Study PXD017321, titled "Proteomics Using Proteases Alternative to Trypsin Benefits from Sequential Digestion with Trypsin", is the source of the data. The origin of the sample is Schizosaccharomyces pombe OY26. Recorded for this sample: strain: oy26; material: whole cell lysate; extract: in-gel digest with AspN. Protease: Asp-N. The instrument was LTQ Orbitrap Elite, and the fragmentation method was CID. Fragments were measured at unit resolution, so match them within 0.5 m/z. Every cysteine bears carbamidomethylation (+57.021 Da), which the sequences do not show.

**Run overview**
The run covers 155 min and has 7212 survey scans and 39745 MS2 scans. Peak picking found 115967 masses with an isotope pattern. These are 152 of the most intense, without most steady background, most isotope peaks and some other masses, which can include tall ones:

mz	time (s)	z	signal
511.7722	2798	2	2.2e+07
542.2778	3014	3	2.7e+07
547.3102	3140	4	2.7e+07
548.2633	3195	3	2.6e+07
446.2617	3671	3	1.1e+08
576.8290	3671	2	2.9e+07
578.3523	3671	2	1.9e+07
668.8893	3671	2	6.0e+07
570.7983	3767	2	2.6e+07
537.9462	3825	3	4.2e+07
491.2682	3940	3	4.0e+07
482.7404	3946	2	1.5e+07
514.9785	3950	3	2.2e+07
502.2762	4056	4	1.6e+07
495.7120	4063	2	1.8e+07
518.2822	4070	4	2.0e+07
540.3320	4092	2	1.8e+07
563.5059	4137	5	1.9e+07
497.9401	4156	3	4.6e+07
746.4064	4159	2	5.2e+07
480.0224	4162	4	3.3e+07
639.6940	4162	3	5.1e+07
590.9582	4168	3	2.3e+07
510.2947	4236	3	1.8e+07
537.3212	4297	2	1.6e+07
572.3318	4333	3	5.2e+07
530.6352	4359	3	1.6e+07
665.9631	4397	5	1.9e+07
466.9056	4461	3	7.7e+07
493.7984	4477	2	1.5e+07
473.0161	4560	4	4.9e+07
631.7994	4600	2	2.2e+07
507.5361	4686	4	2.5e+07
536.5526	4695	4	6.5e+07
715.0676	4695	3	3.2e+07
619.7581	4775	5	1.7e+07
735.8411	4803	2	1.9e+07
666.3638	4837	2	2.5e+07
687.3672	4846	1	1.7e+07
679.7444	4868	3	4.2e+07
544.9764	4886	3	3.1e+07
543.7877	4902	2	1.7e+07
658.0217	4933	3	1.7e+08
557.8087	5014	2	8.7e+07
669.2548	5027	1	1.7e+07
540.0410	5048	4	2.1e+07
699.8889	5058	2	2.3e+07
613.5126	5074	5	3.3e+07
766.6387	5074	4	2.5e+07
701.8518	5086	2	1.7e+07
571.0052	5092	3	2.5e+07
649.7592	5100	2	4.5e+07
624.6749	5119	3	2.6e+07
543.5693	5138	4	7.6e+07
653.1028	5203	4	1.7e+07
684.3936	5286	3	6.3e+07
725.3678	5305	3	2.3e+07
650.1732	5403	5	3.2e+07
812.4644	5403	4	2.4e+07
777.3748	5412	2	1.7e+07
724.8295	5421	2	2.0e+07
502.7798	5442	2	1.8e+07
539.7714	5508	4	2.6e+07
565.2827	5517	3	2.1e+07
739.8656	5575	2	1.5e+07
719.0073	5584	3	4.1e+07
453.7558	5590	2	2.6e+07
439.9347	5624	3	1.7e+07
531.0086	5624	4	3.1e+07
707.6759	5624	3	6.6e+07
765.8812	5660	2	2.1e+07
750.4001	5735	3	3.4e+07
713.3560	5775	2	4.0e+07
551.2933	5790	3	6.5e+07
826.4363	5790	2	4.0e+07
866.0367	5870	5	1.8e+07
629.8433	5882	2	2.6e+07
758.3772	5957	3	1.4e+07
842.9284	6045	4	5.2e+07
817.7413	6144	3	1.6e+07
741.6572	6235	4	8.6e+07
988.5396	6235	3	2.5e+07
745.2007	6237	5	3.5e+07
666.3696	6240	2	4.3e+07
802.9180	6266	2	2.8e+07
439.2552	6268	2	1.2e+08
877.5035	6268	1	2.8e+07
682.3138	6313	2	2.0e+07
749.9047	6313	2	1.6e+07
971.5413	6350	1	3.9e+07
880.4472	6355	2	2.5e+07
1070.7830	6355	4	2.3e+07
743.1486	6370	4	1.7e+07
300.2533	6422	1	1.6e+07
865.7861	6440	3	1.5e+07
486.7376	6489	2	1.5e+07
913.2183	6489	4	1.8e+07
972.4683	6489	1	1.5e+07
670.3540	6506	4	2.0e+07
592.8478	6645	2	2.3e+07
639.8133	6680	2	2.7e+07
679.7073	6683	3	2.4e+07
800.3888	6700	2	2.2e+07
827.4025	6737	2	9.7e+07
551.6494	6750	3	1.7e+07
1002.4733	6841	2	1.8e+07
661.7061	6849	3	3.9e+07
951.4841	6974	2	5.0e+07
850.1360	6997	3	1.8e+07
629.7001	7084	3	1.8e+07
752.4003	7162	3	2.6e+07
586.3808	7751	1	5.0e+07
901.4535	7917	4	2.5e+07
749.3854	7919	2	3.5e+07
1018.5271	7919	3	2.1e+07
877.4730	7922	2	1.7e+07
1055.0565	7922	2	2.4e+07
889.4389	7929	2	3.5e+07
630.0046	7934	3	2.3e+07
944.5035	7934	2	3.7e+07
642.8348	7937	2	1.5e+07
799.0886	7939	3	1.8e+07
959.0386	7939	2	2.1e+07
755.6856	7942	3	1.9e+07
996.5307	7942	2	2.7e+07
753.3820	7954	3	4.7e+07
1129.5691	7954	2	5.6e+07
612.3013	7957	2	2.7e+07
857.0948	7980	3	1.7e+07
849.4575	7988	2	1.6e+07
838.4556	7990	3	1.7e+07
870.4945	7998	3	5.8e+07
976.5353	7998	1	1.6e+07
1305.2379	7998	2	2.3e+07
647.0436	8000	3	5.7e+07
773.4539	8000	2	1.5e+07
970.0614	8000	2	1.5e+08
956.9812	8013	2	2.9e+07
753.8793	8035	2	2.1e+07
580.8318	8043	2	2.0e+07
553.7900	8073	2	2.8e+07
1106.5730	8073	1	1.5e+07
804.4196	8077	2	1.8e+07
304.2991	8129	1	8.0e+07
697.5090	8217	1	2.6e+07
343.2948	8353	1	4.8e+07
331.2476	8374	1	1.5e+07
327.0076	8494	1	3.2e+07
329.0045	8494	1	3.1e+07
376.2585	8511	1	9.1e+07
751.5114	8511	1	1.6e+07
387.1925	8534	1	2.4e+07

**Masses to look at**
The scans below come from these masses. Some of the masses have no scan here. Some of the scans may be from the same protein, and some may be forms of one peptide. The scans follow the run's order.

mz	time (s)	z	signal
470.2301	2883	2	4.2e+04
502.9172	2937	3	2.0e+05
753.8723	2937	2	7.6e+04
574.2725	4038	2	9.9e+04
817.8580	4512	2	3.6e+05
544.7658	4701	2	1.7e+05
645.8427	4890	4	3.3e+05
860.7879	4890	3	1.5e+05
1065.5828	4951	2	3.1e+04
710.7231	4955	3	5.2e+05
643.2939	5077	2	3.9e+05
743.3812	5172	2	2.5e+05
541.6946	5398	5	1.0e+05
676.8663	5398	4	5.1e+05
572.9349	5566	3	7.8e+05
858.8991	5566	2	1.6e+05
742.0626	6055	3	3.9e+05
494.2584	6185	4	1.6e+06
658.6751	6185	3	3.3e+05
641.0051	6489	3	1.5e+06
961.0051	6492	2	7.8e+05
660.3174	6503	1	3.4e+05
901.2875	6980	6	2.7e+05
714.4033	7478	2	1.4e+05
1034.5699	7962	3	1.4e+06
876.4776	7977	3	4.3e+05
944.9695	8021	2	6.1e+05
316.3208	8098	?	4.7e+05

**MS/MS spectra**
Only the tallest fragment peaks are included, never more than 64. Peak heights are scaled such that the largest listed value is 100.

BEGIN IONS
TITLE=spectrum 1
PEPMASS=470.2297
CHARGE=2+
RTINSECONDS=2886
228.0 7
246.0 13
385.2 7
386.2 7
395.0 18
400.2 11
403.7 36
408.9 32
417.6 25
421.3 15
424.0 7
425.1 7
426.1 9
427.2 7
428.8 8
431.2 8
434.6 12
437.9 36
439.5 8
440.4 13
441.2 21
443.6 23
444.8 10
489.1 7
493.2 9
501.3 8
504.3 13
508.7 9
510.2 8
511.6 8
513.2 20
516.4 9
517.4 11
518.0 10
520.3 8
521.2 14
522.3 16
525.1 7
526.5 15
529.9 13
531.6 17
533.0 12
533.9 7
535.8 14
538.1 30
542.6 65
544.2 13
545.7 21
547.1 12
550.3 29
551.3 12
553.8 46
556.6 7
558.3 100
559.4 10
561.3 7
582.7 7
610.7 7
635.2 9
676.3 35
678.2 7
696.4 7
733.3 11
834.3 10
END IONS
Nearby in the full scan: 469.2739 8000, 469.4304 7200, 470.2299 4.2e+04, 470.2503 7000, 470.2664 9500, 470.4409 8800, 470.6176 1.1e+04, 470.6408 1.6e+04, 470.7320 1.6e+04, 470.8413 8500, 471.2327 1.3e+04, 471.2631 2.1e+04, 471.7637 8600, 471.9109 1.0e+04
Sequences that fit:
  DQRLYGTS: 99%
From: Uncharacterized protein C4.03c (SPBC4.03c, Q9USS7)
Ions assigned: b5 676.3, b4 513.2, y5-H2O 522.3, b6 733.3, b3 400.2, b7 834.3, y6 696.4

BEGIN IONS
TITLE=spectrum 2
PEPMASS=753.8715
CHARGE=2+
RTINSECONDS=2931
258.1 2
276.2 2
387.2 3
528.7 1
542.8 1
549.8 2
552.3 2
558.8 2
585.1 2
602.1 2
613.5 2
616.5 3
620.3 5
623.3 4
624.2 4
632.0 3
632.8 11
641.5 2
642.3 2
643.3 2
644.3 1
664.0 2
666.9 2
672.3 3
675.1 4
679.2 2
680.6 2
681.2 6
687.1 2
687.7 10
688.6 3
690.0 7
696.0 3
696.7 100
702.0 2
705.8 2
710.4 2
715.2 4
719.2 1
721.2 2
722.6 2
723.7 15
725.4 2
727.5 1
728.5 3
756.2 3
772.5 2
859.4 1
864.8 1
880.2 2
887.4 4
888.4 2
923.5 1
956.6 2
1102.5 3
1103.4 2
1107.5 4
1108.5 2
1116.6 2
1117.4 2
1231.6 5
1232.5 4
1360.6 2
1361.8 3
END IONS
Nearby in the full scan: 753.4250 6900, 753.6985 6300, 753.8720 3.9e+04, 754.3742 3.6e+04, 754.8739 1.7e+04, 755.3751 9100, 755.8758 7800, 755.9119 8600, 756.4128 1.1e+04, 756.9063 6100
Sequences that fit:
  DKRWGIMSQEEK: 99%
From: Cytochrome c oxidase polypeptide 5, mitochondrial (cox5, O74988)
Ions assigned: y11 2+ 696.7, y10 2+ 632.8, y11-H2O 2+ or y11-NH3 2+ 687.7, b10 1231.6, y5 620.3, b7 887.4, b10 isotope 1232.5, y10-H2O 2+ 623.3, y9 1107.5, a6 728.5, b9 1102.5, b6 756.2, y3-H2O 387.2, b7 isotope 888.4, y9 isotope 1108.5, y2-H2O 258.1, b11 1360.6, b8-H2O 956.6, b9 isotope 1103.4

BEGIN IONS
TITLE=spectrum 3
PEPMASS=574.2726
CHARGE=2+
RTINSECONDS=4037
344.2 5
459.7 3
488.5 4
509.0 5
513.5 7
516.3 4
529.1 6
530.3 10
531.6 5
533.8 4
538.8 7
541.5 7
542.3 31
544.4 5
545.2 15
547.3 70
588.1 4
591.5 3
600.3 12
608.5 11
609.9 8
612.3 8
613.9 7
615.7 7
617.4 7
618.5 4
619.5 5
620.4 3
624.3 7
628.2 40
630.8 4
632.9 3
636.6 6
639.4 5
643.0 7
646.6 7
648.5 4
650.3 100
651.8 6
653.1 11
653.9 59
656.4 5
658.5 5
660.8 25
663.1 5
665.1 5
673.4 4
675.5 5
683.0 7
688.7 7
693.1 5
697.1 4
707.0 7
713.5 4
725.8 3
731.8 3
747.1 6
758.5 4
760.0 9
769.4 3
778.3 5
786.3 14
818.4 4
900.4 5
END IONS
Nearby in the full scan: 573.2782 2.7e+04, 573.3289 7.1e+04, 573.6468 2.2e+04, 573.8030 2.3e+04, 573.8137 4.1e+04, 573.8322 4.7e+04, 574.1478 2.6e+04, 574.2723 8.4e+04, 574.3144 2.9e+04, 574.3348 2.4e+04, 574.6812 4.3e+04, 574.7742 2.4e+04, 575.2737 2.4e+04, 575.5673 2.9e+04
Sequences that fit:
  DEKNLWNTQ: 45%
From: Uncharacterized protein C4.03c (SPBC4.03c, Q9USS7), if the peptide is right
Ions assigned: b6 786.3, b5 600.3, y4-H2O 530.3, b7 900.4, y3-H2O 344.2, b6-NH3 769.4

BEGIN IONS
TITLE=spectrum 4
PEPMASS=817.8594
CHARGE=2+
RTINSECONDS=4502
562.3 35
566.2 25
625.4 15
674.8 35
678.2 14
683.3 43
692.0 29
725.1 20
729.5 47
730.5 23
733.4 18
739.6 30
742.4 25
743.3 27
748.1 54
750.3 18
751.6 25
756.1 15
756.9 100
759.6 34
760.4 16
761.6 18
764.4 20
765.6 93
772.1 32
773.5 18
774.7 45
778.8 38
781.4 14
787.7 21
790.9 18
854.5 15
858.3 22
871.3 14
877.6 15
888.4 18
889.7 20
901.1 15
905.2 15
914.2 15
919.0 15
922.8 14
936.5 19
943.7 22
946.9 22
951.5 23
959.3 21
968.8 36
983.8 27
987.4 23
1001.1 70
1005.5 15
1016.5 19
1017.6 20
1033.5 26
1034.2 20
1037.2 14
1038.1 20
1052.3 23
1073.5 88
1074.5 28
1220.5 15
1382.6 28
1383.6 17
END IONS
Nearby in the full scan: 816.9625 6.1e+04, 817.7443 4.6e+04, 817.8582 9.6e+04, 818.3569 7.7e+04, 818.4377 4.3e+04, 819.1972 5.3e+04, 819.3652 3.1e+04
Sequences that fit:
  DANNFGGTEYGGKAFS: 99%
From: Mannose-6-phosphate isomerase (pmi40, O43014)
Ions assigned: b15 2+ 765.6, y11 1073.5, y7 729.5, b5 562.3, b14 1382.6, y11 isotope 1074.5, y6 566.2, y7 isotope 730.5, y8 858.3, y9 959.3, y10 1016.5, b9-H2O 888.4, b14 isotope 1383.6, y12 1220.5

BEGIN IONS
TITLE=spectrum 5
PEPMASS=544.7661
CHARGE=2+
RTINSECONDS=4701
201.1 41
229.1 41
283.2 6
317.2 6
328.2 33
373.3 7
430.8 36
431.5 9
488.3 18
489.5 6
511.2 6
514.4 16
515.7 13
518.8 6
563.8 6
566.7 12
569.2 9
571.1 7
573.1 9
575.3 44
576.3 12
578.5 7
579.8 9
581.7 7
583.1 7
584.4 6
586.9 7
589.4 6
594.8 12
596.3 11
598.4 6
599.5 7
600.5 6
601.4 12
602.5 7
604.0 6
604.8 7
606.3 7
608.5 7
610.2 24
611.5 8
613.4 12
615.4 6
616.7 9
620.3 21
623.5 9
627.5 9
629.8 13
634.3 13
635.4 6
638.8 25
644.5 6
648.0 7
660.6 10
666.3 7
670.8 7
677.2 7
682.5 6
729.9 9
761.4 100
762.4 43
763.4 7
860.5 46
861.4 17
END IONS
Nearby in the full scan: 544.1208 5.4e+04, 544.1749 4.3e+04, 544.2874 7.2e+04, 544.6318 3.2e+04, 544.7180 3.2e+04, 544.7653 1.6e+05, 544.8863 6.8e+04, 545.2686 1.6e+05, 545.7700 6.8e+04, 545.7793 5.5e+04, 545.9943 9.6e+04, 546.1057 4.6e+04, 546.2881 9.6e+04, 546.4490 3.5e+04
Sequences that fit:
  DLVWSDPEK: 99%
From: Serine/threonine-protein phosphatase PP1-2 (sds21, P23880)
Ions assigned: y6 761.4, y7 860.5, y5 575.3, y6 isotope 762.4, a2 201.1, b2 229.1, y7 2+ 430.8, b3 328.2, y4 488.3, y7 isotope 861.4, b4 514.4, b5 601.4, y5 isotope 576.3, y3 373.3, y4 isotope 489.5

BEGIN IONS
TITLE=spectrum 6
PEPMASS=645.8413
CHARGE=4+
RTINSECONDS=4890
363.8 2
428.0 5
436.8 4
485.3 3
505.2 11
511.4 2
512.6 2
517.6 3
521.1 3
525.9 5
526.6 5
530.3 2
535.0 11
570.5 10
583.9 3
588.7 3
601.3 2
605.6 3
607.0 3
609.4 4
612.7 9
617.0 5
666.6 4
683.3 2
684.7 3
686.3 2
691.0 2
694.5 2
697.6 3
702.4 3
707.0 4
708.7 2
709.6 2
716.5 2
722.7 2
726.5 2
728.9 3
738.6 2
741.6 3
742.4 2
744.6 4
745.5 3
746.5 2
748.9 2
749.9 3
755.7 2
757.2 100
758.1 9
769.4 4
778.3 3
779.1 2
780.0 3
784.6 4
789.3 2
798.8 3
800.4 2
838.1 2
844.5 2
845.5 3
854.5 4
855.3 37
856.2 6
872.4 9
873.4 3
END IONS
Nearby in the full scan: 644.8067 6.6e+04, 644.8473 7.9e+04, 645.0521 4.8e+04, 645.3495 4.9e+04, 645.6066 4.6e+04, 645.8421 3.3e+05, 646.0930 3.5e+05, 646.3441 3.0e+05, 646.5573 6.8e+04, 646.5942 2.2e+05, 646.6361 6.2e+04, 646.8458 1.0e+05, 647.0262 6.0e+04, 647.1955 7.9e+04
Sequences that fit:
  DAKSQLTQPVPFAKACGSGKTLLY: 99%
From: Mannose-6-phosphate isomerase (pmi40, O43014)
Ions assigned: y14 2+ 757.2, y16 2+ 855.3, b10 2+ 535.0, y14 3+ 505.2, y16 3+ 570.5, b8 872.4, b8 isotope 873.4, y6 694.5

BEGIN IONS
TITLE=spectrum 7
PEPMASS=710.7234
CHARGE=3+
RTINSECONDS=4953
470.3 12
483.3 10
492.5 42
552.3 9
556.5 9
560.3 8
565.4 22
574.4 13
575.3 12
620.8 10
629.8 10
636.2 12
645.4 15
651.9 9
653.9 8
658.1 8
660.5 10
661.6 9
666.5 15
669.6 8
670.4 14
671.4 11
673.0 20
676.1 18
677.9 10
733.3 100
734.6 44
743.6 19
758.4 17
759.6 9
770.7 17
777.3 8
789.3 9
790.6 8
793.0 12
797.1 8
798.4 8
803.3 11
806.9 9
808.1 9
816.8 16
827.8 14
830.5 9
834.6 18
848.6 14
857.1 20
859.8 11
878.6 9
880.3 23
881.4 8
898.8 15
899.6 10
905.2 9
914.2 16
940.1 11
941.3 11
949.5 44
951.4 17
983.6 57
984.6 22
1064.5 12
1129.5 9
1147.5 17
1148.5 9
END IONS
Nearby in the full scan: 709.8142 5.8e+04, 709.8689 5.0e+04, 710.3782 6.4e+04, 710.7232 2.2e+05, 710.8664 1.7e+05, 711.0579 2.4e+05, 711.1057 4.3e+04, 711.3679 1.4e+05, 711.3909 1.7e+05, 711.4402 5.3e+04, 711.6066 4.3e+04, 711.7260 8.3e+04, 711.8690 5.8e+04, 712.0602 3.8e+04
Sequences that fit:
  DEKRIQEFTPQLVQLAKS: 90%
From: Mannose-6-phosphate isomerase (pmi40, O43014)
Ions assigned: y9 983.6, b16 2+ 949.5, b12-H2O 2+ 734.6, y9 2+ 492.5, y9 isotope 984.6, b14 2+ 857.1, b12 2+ 743.6, y7 758.4, b9 1147.5, y6 645.4, b9 2+ 574.4, y7 isotope 759.6, b9-H2O 1129.5, b9 isotope 1148.5

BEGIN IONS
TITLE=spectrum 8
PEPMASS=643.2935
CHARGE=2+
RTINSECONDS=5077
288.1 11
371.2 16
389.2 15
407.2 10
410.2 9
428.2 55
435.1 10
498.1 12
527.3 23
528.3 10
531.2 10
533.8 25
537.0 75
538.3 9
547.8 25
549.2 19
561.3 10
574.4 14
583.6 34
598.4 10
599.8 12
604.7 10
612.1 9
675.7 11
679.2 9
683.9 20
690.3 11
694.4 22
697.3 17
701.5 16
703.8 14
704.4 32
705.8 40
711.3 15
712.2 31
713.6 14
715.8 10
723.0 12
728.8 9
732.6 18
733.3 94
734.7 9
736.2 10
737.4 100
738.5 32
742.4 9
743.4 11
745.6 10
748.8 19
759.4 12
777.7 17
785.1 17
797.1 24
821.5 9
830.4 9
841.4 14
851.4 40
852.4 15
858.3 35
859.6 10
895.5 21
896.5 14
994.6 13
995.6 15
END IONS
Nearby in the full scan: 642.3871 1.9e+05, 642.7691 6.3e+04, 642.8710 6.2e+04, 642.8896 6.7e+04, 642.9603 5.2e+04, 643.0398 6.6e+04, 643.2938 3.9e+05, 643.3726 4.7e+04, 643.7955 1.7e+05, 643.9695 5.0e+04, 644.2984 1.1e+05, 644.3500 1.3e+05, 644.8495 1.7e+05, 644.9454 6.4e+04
Sequences that fit:
  DDGFNPLVGSQH: 99%
From: Uncharacterized protein C4.03c (SPBC4.03c, Q9USS7)
Ions assigned: y7 737.4, y4 428.2, y8 851.4, b8 858.3, y7 isotope 738.5, y5 527.3, b5 549.2, y3 371.2, y8 isotope 852.4, b8-NH3 841.4, b7 759.4, b3 288.1, y5 isotope 528.3, b4 435.1, b5-H2O 531.2, a4 407.2, y4-H2O 410.2

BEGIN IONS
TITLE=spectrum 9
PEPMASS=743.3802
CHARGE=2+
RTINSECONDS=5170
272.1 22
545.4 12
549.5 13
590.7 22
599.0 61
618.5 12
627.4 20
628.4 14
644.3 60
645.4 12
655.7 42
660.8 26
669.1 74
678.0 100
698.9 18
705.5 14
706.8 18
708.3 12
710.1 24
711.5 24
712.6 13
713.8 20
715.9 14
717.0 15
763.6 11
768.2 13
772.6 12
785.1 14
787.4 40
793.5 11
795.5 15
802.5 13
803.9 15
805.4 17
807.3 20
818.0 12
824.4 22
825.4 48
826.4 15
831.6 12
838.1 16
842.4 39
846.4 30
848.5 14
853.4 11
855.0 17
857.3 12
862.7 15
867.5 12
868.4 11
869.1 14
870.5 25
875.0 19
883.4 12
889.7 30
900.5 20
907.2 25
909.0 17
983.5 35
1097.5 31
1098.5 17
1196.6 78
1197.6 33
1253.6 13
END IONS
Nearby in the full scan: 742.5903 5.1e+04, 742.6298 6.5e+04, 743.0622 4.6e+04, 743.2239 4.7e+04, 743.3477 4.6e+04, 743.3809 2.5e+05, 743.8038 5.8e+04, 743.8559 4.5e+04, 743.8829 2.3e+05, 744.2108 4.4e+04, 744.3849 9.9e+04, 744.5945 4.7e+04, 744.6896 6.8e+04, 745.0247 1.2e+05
Sequences that fit:
  DGVESRPELNVGTI: 99%
From: Uncharacterized protein C4.03c (SPBC4.03c, Q9USS7)
Ions assigned: b13 2+ 678.0, b11 1196.6, b11 2+ or y11-H2O 2+ 599.0, b6 644.3, y8 842.4, b9 983.5, b11 isotope 1197.6, b10 1097.5, b8 870.5, b3 272.1, b10 isotope 1098.5, b12 1253.6, b6 isotope 645.4, b8-NH3 853.4

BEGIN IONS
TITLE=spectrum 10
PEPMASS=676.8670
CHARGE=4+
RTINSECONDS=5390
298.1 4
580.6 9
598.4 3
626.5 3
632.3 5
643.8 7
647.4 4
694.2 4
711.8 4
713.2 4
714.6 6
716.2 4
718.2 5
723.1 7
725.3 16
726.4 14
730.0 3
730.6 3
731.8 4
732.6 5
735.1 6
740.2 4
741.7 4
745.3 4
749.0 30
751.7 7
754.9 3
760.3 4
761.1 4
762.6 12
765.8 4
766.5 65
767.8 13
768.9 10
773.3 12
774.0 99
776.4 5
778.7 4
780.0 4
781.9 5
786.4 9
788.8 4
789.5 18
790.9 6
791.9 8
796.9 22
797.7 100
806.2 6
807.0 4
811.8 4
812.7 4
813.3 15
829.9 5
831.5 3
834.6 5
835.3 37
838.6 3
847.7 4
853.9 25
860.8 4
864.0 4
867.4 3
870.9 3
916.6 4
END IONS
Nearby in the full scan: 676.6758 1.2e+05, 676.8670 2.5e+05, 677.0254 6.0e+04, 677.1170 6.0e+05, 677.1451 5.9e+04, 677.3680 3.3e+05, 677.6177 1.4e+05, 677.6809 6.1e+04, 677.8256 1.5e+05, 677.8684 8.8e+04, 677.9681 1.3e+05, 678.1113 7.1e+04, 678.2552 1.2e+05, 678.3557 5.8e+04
Sequences that fit:
  DSIAPLREFVGEEAVRQFKGTVKQ: 90%
From: Mannose-6-phosphate isomerase (pmi40, O43014)
Ions assigned: y22 3+ 835.3, b14-H2O 2+ 749.0, b23 3+ 853.9, b19 3+ or a7 725.3

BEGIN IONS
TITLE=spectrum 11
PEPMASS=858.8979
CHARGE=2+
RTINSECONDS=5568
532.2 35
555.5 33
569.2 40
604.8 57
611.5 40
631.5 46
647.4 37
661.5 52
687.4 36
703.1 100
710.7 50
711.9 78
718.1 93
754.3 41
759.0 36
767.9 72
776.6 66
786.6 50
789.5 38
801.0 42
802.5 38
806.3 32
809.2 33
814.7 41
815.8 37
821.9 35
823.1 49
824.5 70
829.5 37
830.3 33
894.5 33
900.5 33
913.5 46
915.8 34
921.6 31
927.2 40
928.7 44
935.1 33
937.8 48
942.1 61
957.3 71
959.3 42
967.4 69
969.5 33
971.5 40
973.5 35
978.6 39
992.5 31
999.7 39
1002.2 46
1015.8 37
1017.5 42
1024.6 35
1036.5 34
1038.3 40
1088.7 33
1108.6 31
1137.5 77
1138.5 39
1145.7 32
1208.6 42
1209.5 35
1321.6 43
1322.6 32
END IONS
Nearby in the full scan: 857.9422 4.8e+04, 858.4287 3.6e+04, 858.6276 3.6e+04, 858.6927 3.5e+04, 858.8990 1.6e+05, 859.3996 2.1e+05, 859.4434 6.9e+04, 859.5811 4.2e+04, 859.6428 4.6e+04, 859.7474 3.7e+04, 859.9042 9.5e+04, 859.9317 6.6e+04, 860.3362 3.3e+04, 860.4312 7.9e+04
Sequences that fit:
  DDNHKPEMAVALTEF: 99%
From: Mannose-6-phosphate isomerase (pmi40, O43014)
Ions assigned: b10 1137.5, b8 967.4, b12 1321.6, b11 1208.6, b9 1038.3, b10 isotope 1138.5, b11 isotope 1209.5, b12 isotope 1322.6

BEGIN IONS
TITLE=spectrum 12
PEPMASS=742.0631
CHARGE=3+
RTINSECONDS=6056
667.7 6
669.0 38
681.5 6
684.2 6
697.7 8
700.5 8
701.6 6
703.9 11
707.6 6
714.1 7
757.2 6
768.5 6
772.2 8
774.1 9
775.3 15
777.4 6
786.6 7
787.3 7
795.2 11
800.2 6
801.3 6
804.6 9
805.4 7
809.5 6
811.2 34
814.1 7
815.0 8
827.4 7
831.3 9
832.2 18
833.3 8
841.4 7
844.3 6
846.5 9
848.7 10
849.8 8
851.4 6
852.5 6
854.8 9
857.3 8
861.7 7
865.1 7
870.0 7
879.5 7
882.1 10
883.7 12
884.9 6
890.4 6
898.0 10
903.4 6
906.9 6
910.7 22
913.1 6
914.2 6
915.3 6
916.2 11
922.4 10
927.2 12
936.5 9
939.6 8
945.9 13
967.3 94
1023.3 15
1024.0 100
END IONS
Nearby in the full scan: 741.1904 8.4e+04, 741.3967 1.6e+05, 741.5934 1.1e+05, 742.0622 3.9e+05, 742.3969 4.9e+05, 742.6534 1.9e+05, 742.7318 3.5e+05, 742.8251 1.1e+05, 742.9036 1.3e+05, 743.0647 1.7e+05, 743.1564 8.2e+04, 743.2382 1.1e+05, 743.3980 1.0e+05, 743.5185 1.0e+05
Sequences that fit:
  DQIQRIIRPTDIPDTGLLC: 99%
From: Serine/threonine-protein phosphatase PP1-2 (sds21, P23880)
Ions assigned: b18 2+ 1024.0, b17 2+ 967.3, b11 2+ 669.0, b16 2+ 910.7, y7 775.3, y18 3+ 703.9, b15 2+ 882.1, b13 2+ 774.1

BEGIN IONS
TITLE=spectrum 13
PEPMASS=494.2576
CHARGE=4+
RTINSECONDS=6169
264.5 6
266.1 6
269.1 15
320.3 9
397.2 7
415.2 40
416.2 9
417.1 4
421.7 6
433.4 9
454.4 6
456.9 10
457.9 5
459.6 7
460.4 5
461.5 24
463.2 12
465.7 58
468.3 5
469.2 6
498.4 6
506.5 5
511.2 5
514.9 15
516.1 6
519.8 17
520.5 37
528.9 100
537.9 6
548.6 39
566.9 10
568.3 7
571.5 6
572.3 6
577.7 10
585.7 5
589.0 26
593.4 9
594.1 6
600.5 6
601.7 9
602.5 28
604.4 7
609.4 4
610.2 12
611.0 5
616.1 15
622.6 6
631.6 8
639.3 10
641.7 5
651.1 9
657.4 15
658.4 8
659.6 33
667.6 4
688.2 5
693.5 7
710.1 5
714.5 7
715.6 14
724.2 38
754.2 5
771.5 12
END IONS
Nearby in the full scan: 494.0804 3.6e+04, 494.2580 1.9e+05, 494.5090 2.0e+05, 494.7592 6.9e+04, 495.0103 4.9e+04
Sequences that fit:
  DERKALETLFNELMHK: 99%
From: Mannose-6-phosphate isomerase (pmi40, O43014)
Ions assigned: b9 2+ 528.9, y3 415.2, b12 2+ 724.2, b11 2+ 659.6, b10 2+ 602.5, y5 657.4, b15 3+ 610.2, y6 771.5, y9 2+ 566.9, y5-H2O 639.3, b10-H2O 2+ 593.4, y3 isotope 416.2, y10 2+ 631.6, y5 isotope 658.4

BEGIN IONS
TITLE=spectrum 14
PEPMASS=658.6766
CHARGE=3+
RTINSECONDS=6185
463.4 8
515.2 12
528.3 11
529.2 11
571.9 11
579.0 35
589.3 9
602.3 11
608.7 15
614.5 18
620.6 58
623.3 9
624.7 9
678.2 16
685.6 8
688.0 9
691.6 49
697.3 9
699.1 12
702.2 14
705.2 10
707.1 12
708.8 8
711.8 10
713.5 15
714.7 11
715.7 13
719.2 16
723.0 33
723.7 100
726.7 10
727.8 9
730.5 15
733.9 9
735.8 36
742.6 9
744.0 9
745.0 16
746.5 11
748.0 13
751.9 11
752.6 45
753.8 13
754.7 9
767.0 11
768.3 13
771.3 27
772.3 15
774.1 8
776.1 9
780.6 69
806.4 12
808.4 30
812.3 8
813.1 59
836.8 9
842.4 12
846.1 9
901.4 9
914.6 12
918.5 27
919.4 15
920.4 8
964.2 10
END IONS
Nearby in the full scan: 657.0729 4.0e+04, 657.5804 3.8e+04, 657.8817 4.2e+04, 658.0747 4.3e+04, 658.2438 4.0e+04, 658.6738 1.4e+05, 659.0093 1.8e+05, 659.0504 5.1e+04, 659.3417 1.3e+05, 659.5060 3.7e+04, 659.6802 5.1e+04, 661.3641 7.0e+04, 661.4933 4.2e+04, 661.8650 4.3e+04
Sequences that fit:
  DERKALETLFNELMHK: 99%
From: Mannose-6-phosphate isomerase (pmi40, O43014)
Ions assigned: y12 2+ or b12 2+ 723.7, b13 2+ 780.6, y15 3+ 620.6, y6 771.3, y7 918.5, y6 isotope 772.3, b6 713.5, y7 isotope 919.4, b15 2+ 914.6, b7 842.4, y4 528.3, y11 2+ 688.0, b14 2+ 846.1

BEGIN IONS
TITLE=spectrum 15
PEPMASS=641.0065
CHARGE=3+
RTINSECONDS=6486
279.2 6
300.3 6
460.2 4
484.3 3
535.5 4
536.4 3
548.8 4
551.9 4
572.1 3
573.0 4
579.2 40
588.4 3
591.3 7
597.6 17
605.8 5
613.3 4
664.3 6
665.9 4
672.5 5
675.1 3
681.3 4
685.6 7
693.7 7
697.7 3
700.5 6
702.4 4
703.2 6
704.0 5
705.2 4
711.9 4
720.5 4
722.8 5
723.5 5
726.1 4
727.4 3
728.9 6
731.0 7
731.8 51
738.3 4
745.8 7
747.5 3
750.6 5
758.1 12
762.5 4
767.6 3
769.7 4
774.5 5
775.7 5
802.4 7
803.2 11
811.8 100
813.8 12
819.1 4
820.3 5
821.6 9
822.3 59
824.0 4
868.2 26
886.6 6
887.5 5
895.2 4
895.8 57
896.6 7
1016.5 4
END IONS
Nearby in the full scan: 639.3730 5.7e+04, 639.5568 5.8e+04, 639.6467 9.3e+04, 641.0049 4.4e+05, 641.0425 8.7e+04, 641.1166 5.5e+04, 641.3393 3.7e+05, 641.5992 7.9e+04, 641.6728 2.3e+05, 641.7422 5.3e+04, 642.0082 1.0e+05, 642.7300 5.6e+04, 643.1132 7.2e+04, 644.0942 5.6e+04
Sequences that fit:
  DALCGFRPVKQIEQFL: 99%
From: Mannose-6-phosphate isomerase (pmi40, O43014)
Ions assigned: y13 2+ 811.8, b14 2+ 822.3, b15 2+ 895.8, y12 2+ 731.8, y14 3+ 579.2, y14 2+ 868.2, b15 3+ 597.6, b14-NH3 2+ 813.8, b13 2+ 758.1, b6 664.3, y2 279.2, b3 300.3, b7 820.3, b9 1016.5, b4 460.2

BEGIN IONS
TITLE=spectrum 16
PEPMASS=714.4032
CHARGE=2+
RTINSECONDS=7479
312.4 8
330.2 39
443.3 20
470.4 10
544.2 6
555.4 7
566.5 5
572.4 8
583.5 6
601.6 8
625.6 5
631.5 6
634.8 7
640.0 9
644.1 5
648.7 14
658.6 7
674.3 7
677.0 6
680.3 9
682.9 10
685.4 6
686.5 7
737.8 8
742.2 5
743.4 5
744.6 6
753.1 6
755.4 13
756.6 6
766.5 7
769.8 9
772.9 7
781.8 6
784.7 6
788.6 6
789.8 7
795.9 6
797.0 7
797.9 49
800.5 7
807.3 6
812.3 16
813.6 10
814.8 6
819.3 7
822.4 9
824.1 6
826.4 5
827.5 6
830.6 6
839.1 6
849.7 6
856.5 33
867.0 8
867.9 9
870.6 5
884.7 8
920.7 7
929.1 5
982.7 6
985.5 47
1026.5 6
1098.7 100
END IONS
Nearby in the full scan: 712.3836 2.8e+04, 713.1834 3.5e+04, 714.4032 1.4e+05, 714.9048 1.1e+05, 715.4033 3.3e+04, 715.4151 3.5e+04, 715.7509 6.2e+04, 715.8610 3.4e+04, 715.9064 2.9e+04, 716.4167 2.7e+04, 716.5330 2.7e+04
Sequences that fit:
  DIDSLKALELPTL: 99%
From: Uncharacterized protein C4.03c (SPBC4.03c, Q9USS7)
Ions assigned: b10 1098.7, b9 985.5, y3 330.2, b8 856.5, y4 443.3, y5 572.4, y8 884.7, y6 685.4, b5 544.2, b7 743.4

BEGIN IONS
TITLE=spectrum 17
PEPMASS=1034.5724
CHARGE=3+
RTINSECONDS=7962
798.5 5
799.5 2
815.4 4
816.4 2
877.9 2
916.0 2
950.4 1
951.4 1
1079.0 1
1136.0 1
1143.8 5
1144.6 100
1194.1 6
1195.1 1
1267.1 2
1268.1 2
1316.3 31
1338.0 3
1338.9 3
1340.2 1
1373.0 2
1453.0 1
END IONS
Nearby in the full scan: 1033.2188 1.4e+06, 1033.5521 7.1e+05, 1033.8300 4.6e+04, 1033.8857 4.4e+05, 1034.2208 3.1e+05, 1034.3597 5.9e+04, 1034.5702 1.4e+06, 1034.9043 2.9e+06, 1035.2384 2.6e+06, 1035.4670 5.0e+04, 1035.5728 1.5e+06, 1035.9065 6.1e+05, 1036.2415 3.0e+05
Sequences that fit:
  DLENPFVPFSSGLFVDPIASKVVIERLL: 60%
From: Uncharacterized protein C4.03c (SPBC4.03c, Q9USS7), if the peptide is right
Ions assigned: y21 2+ 1144.6, y22 2+ 1194.1, b7-NH3 798.5, b7 815.4, y12 1338.0, y25 3+ 916.0, b7-NH3 isotope 799.5, b7 isotope 816.4

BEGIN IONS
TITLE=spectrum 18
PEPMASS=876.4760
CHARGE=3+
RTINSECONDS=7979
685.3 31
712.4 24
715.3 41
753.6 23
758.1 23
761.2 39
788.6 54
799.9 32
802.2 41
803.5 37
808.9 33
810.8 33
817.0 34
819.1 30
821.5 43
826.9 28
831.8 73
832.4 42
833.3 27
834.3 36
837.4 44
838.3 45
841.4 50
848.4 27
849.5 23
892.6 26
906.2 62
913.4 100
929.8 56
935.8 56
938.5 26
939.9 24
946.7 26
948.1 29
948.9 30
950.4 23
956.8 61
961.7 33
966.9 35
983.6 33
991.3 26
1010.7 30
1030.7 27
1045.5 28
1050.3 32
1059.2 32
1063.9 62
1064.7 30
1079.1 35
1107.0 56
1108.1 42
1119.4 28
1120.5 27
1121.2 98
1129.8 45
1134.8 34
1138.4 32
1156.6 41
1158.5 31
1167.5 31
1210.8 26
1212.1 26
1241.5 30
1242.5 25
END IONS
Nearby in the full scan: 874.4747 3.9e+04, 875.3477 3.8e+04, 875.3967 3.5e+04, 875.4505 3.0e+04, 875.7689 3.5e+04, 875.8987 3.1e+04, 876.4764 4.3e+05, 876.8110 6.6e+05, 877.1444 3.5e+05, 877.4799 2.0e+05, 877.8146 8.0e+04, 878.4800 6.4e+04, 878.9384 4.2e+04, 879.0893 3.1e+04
Sequences that fit:
  [+42.0106]-AEGNKAVDLTSLSLEQLSEVIKQL: 65%
From: Probable prefoldin subunit 5 (bob1, O94307), if the peptide is right
Ions assigned: b20 2+ 1063.9, b12 1241.5, b12 isotope 1242.5, b18 2+ or y17-NH3 2+ 950.4

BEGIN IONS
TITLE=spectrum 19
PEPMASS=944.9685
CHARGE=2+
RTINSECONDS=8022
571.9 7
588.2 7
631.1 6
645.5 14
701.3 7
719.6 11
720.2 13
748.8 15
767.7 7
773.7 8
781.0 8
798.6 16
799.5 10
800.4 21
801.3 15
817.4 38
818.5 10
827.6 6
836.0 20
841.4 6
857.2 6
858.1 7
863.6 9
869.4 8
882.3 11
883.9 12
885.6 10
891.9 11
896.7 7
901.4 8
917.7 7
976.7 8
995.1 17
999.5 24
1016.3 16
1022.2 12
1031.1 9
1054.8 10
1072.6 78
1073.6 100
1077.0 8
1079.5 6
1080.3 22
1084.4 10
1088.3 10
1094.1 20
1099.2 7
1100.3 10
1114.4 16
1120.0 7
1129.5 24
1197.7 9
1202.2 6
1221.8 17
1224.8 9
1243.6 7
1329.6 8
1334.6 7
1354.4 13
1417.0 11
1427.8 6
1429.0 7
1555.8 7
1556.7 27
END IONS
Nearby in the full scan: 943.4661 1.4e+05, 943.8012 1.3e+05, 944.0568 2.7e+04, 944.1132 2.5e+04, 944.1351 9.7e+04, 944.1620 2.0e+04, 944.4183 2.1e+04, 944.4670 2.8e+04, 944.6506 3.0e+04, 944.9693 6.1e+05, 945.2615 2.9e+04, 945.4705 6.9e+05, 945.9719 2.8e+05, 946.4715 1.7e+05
Sequences that fit:
  DVCNASGIPLGMIVQPFA: 70%
From: Uncharacterized protein C4.03c (SPBC4.03c, Q9USS7), if the peptide is right
Ions assigned: y10 1072.6, b8 817.4, b8-NH3 800.4, b11 1084.4, b8 isotope 818.5, y13 1329.6, b15 1555.8, b14 1427.8

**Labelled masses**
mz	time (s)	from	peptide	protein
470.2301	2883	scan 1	DQRLYGTS	SPBC4.03c
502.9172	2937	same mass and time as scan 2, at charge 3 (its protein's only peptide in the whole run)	DKRWGIMSQEEK	cox5 (rests on one peptide)
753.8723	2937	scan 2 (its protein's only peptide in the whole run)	DKRWGIMSQEEK	cox5 (rests on one peptide)
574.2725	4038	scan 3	DEKNLWNTQ (only a guess)	SPBC4.03c, if the peptide is right
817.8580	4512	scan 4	DANNFGGTEYGGKAFS	pmi40
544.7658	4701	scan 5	DLVWSDPEK	sds21
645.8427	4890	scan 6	DAKSQLTQPVPFAKACGSGKTLLY	pmi40
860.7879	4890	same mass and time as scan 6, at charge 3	DAKSQLTQPVPFAKACGSGKTLLY	pmi40
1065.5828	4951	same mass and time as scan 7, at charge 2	DEKRIQEFTPQLVQLAKS	pmi40
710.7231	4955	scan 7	DEKRIQEFTPQLVQLAKS	pmi40
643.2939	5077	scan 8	DDGFNPLVGSQH	SPBC4.03c
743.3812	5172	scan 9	DGVESRPELNVGTI	SPBC4.03c
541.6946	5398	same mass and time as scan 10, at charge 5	DSIAPLREFVGEEAVRQFKGTVKQ	pmi40
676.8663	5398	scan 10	DSIAPLREFVGEEAVRQFKGTVKQ	pmi40
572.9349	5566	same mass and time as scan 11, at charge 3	DDNHKPEMAVALTEF	pmi40
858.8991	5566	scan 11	DDNHKPEMAVALTEF	pmi40
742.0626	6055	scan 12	DQIQRIIRPTDIPDTGLLC	sds21
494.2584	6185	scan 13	DERKALETLFNELMHK	pmi40
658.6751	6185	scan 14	DERKALETLFNELMHK	pmi40
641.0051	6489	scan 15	DALCGFRPVKQIEQFL	pmi40
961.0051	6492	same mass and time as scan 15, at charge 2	DALCGFRPVKQIEQFL	pmi40
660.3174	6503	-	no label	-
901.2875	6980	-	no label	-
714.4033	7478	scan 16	DIDSLKALELPTL	SPBC4.03c
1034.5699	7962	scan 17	DLENPFVPFSSGLFVDPIASKVVIERLL (uncertain)	SPBC4.03c, if the peptide is right
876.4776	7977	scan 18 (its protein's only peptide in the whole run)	[+42.0106]-AEGNKAVDLTSLSLEQLSEVIKQL (uncertain)	bob1, if the peptide is right (rests on one peptide)
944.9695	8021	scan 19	DVCNASGIPLGMIVQPFA (uncertain)	SPBC4.03c, if the peptide is right
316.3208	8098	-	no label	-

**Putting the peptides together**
- Scans 1, 8, 9 and 16: 4 peptides of Uncharacterized protein C4.03c (SPBC4.03c, Q9USS7). These scans cover residues 249-274, 443-450 and 807-819 of its 891 residues. Scans 3, 17 and 19 may belong here too.
- Scans 4, 6, 7, 10, 11, 13, 14 and 15: 7 peptides of Mannose-6-phosphate isomerase (pmi40, O43014). These scans cover residues 120-224 and 307-330 of its 412 residues.
- Scans 5 and 12: 2 peptides of Serine/threonine-protein phosphatase PP1-2 (sds21, P23880). These scans cover residues 180-207 of its 322 residues.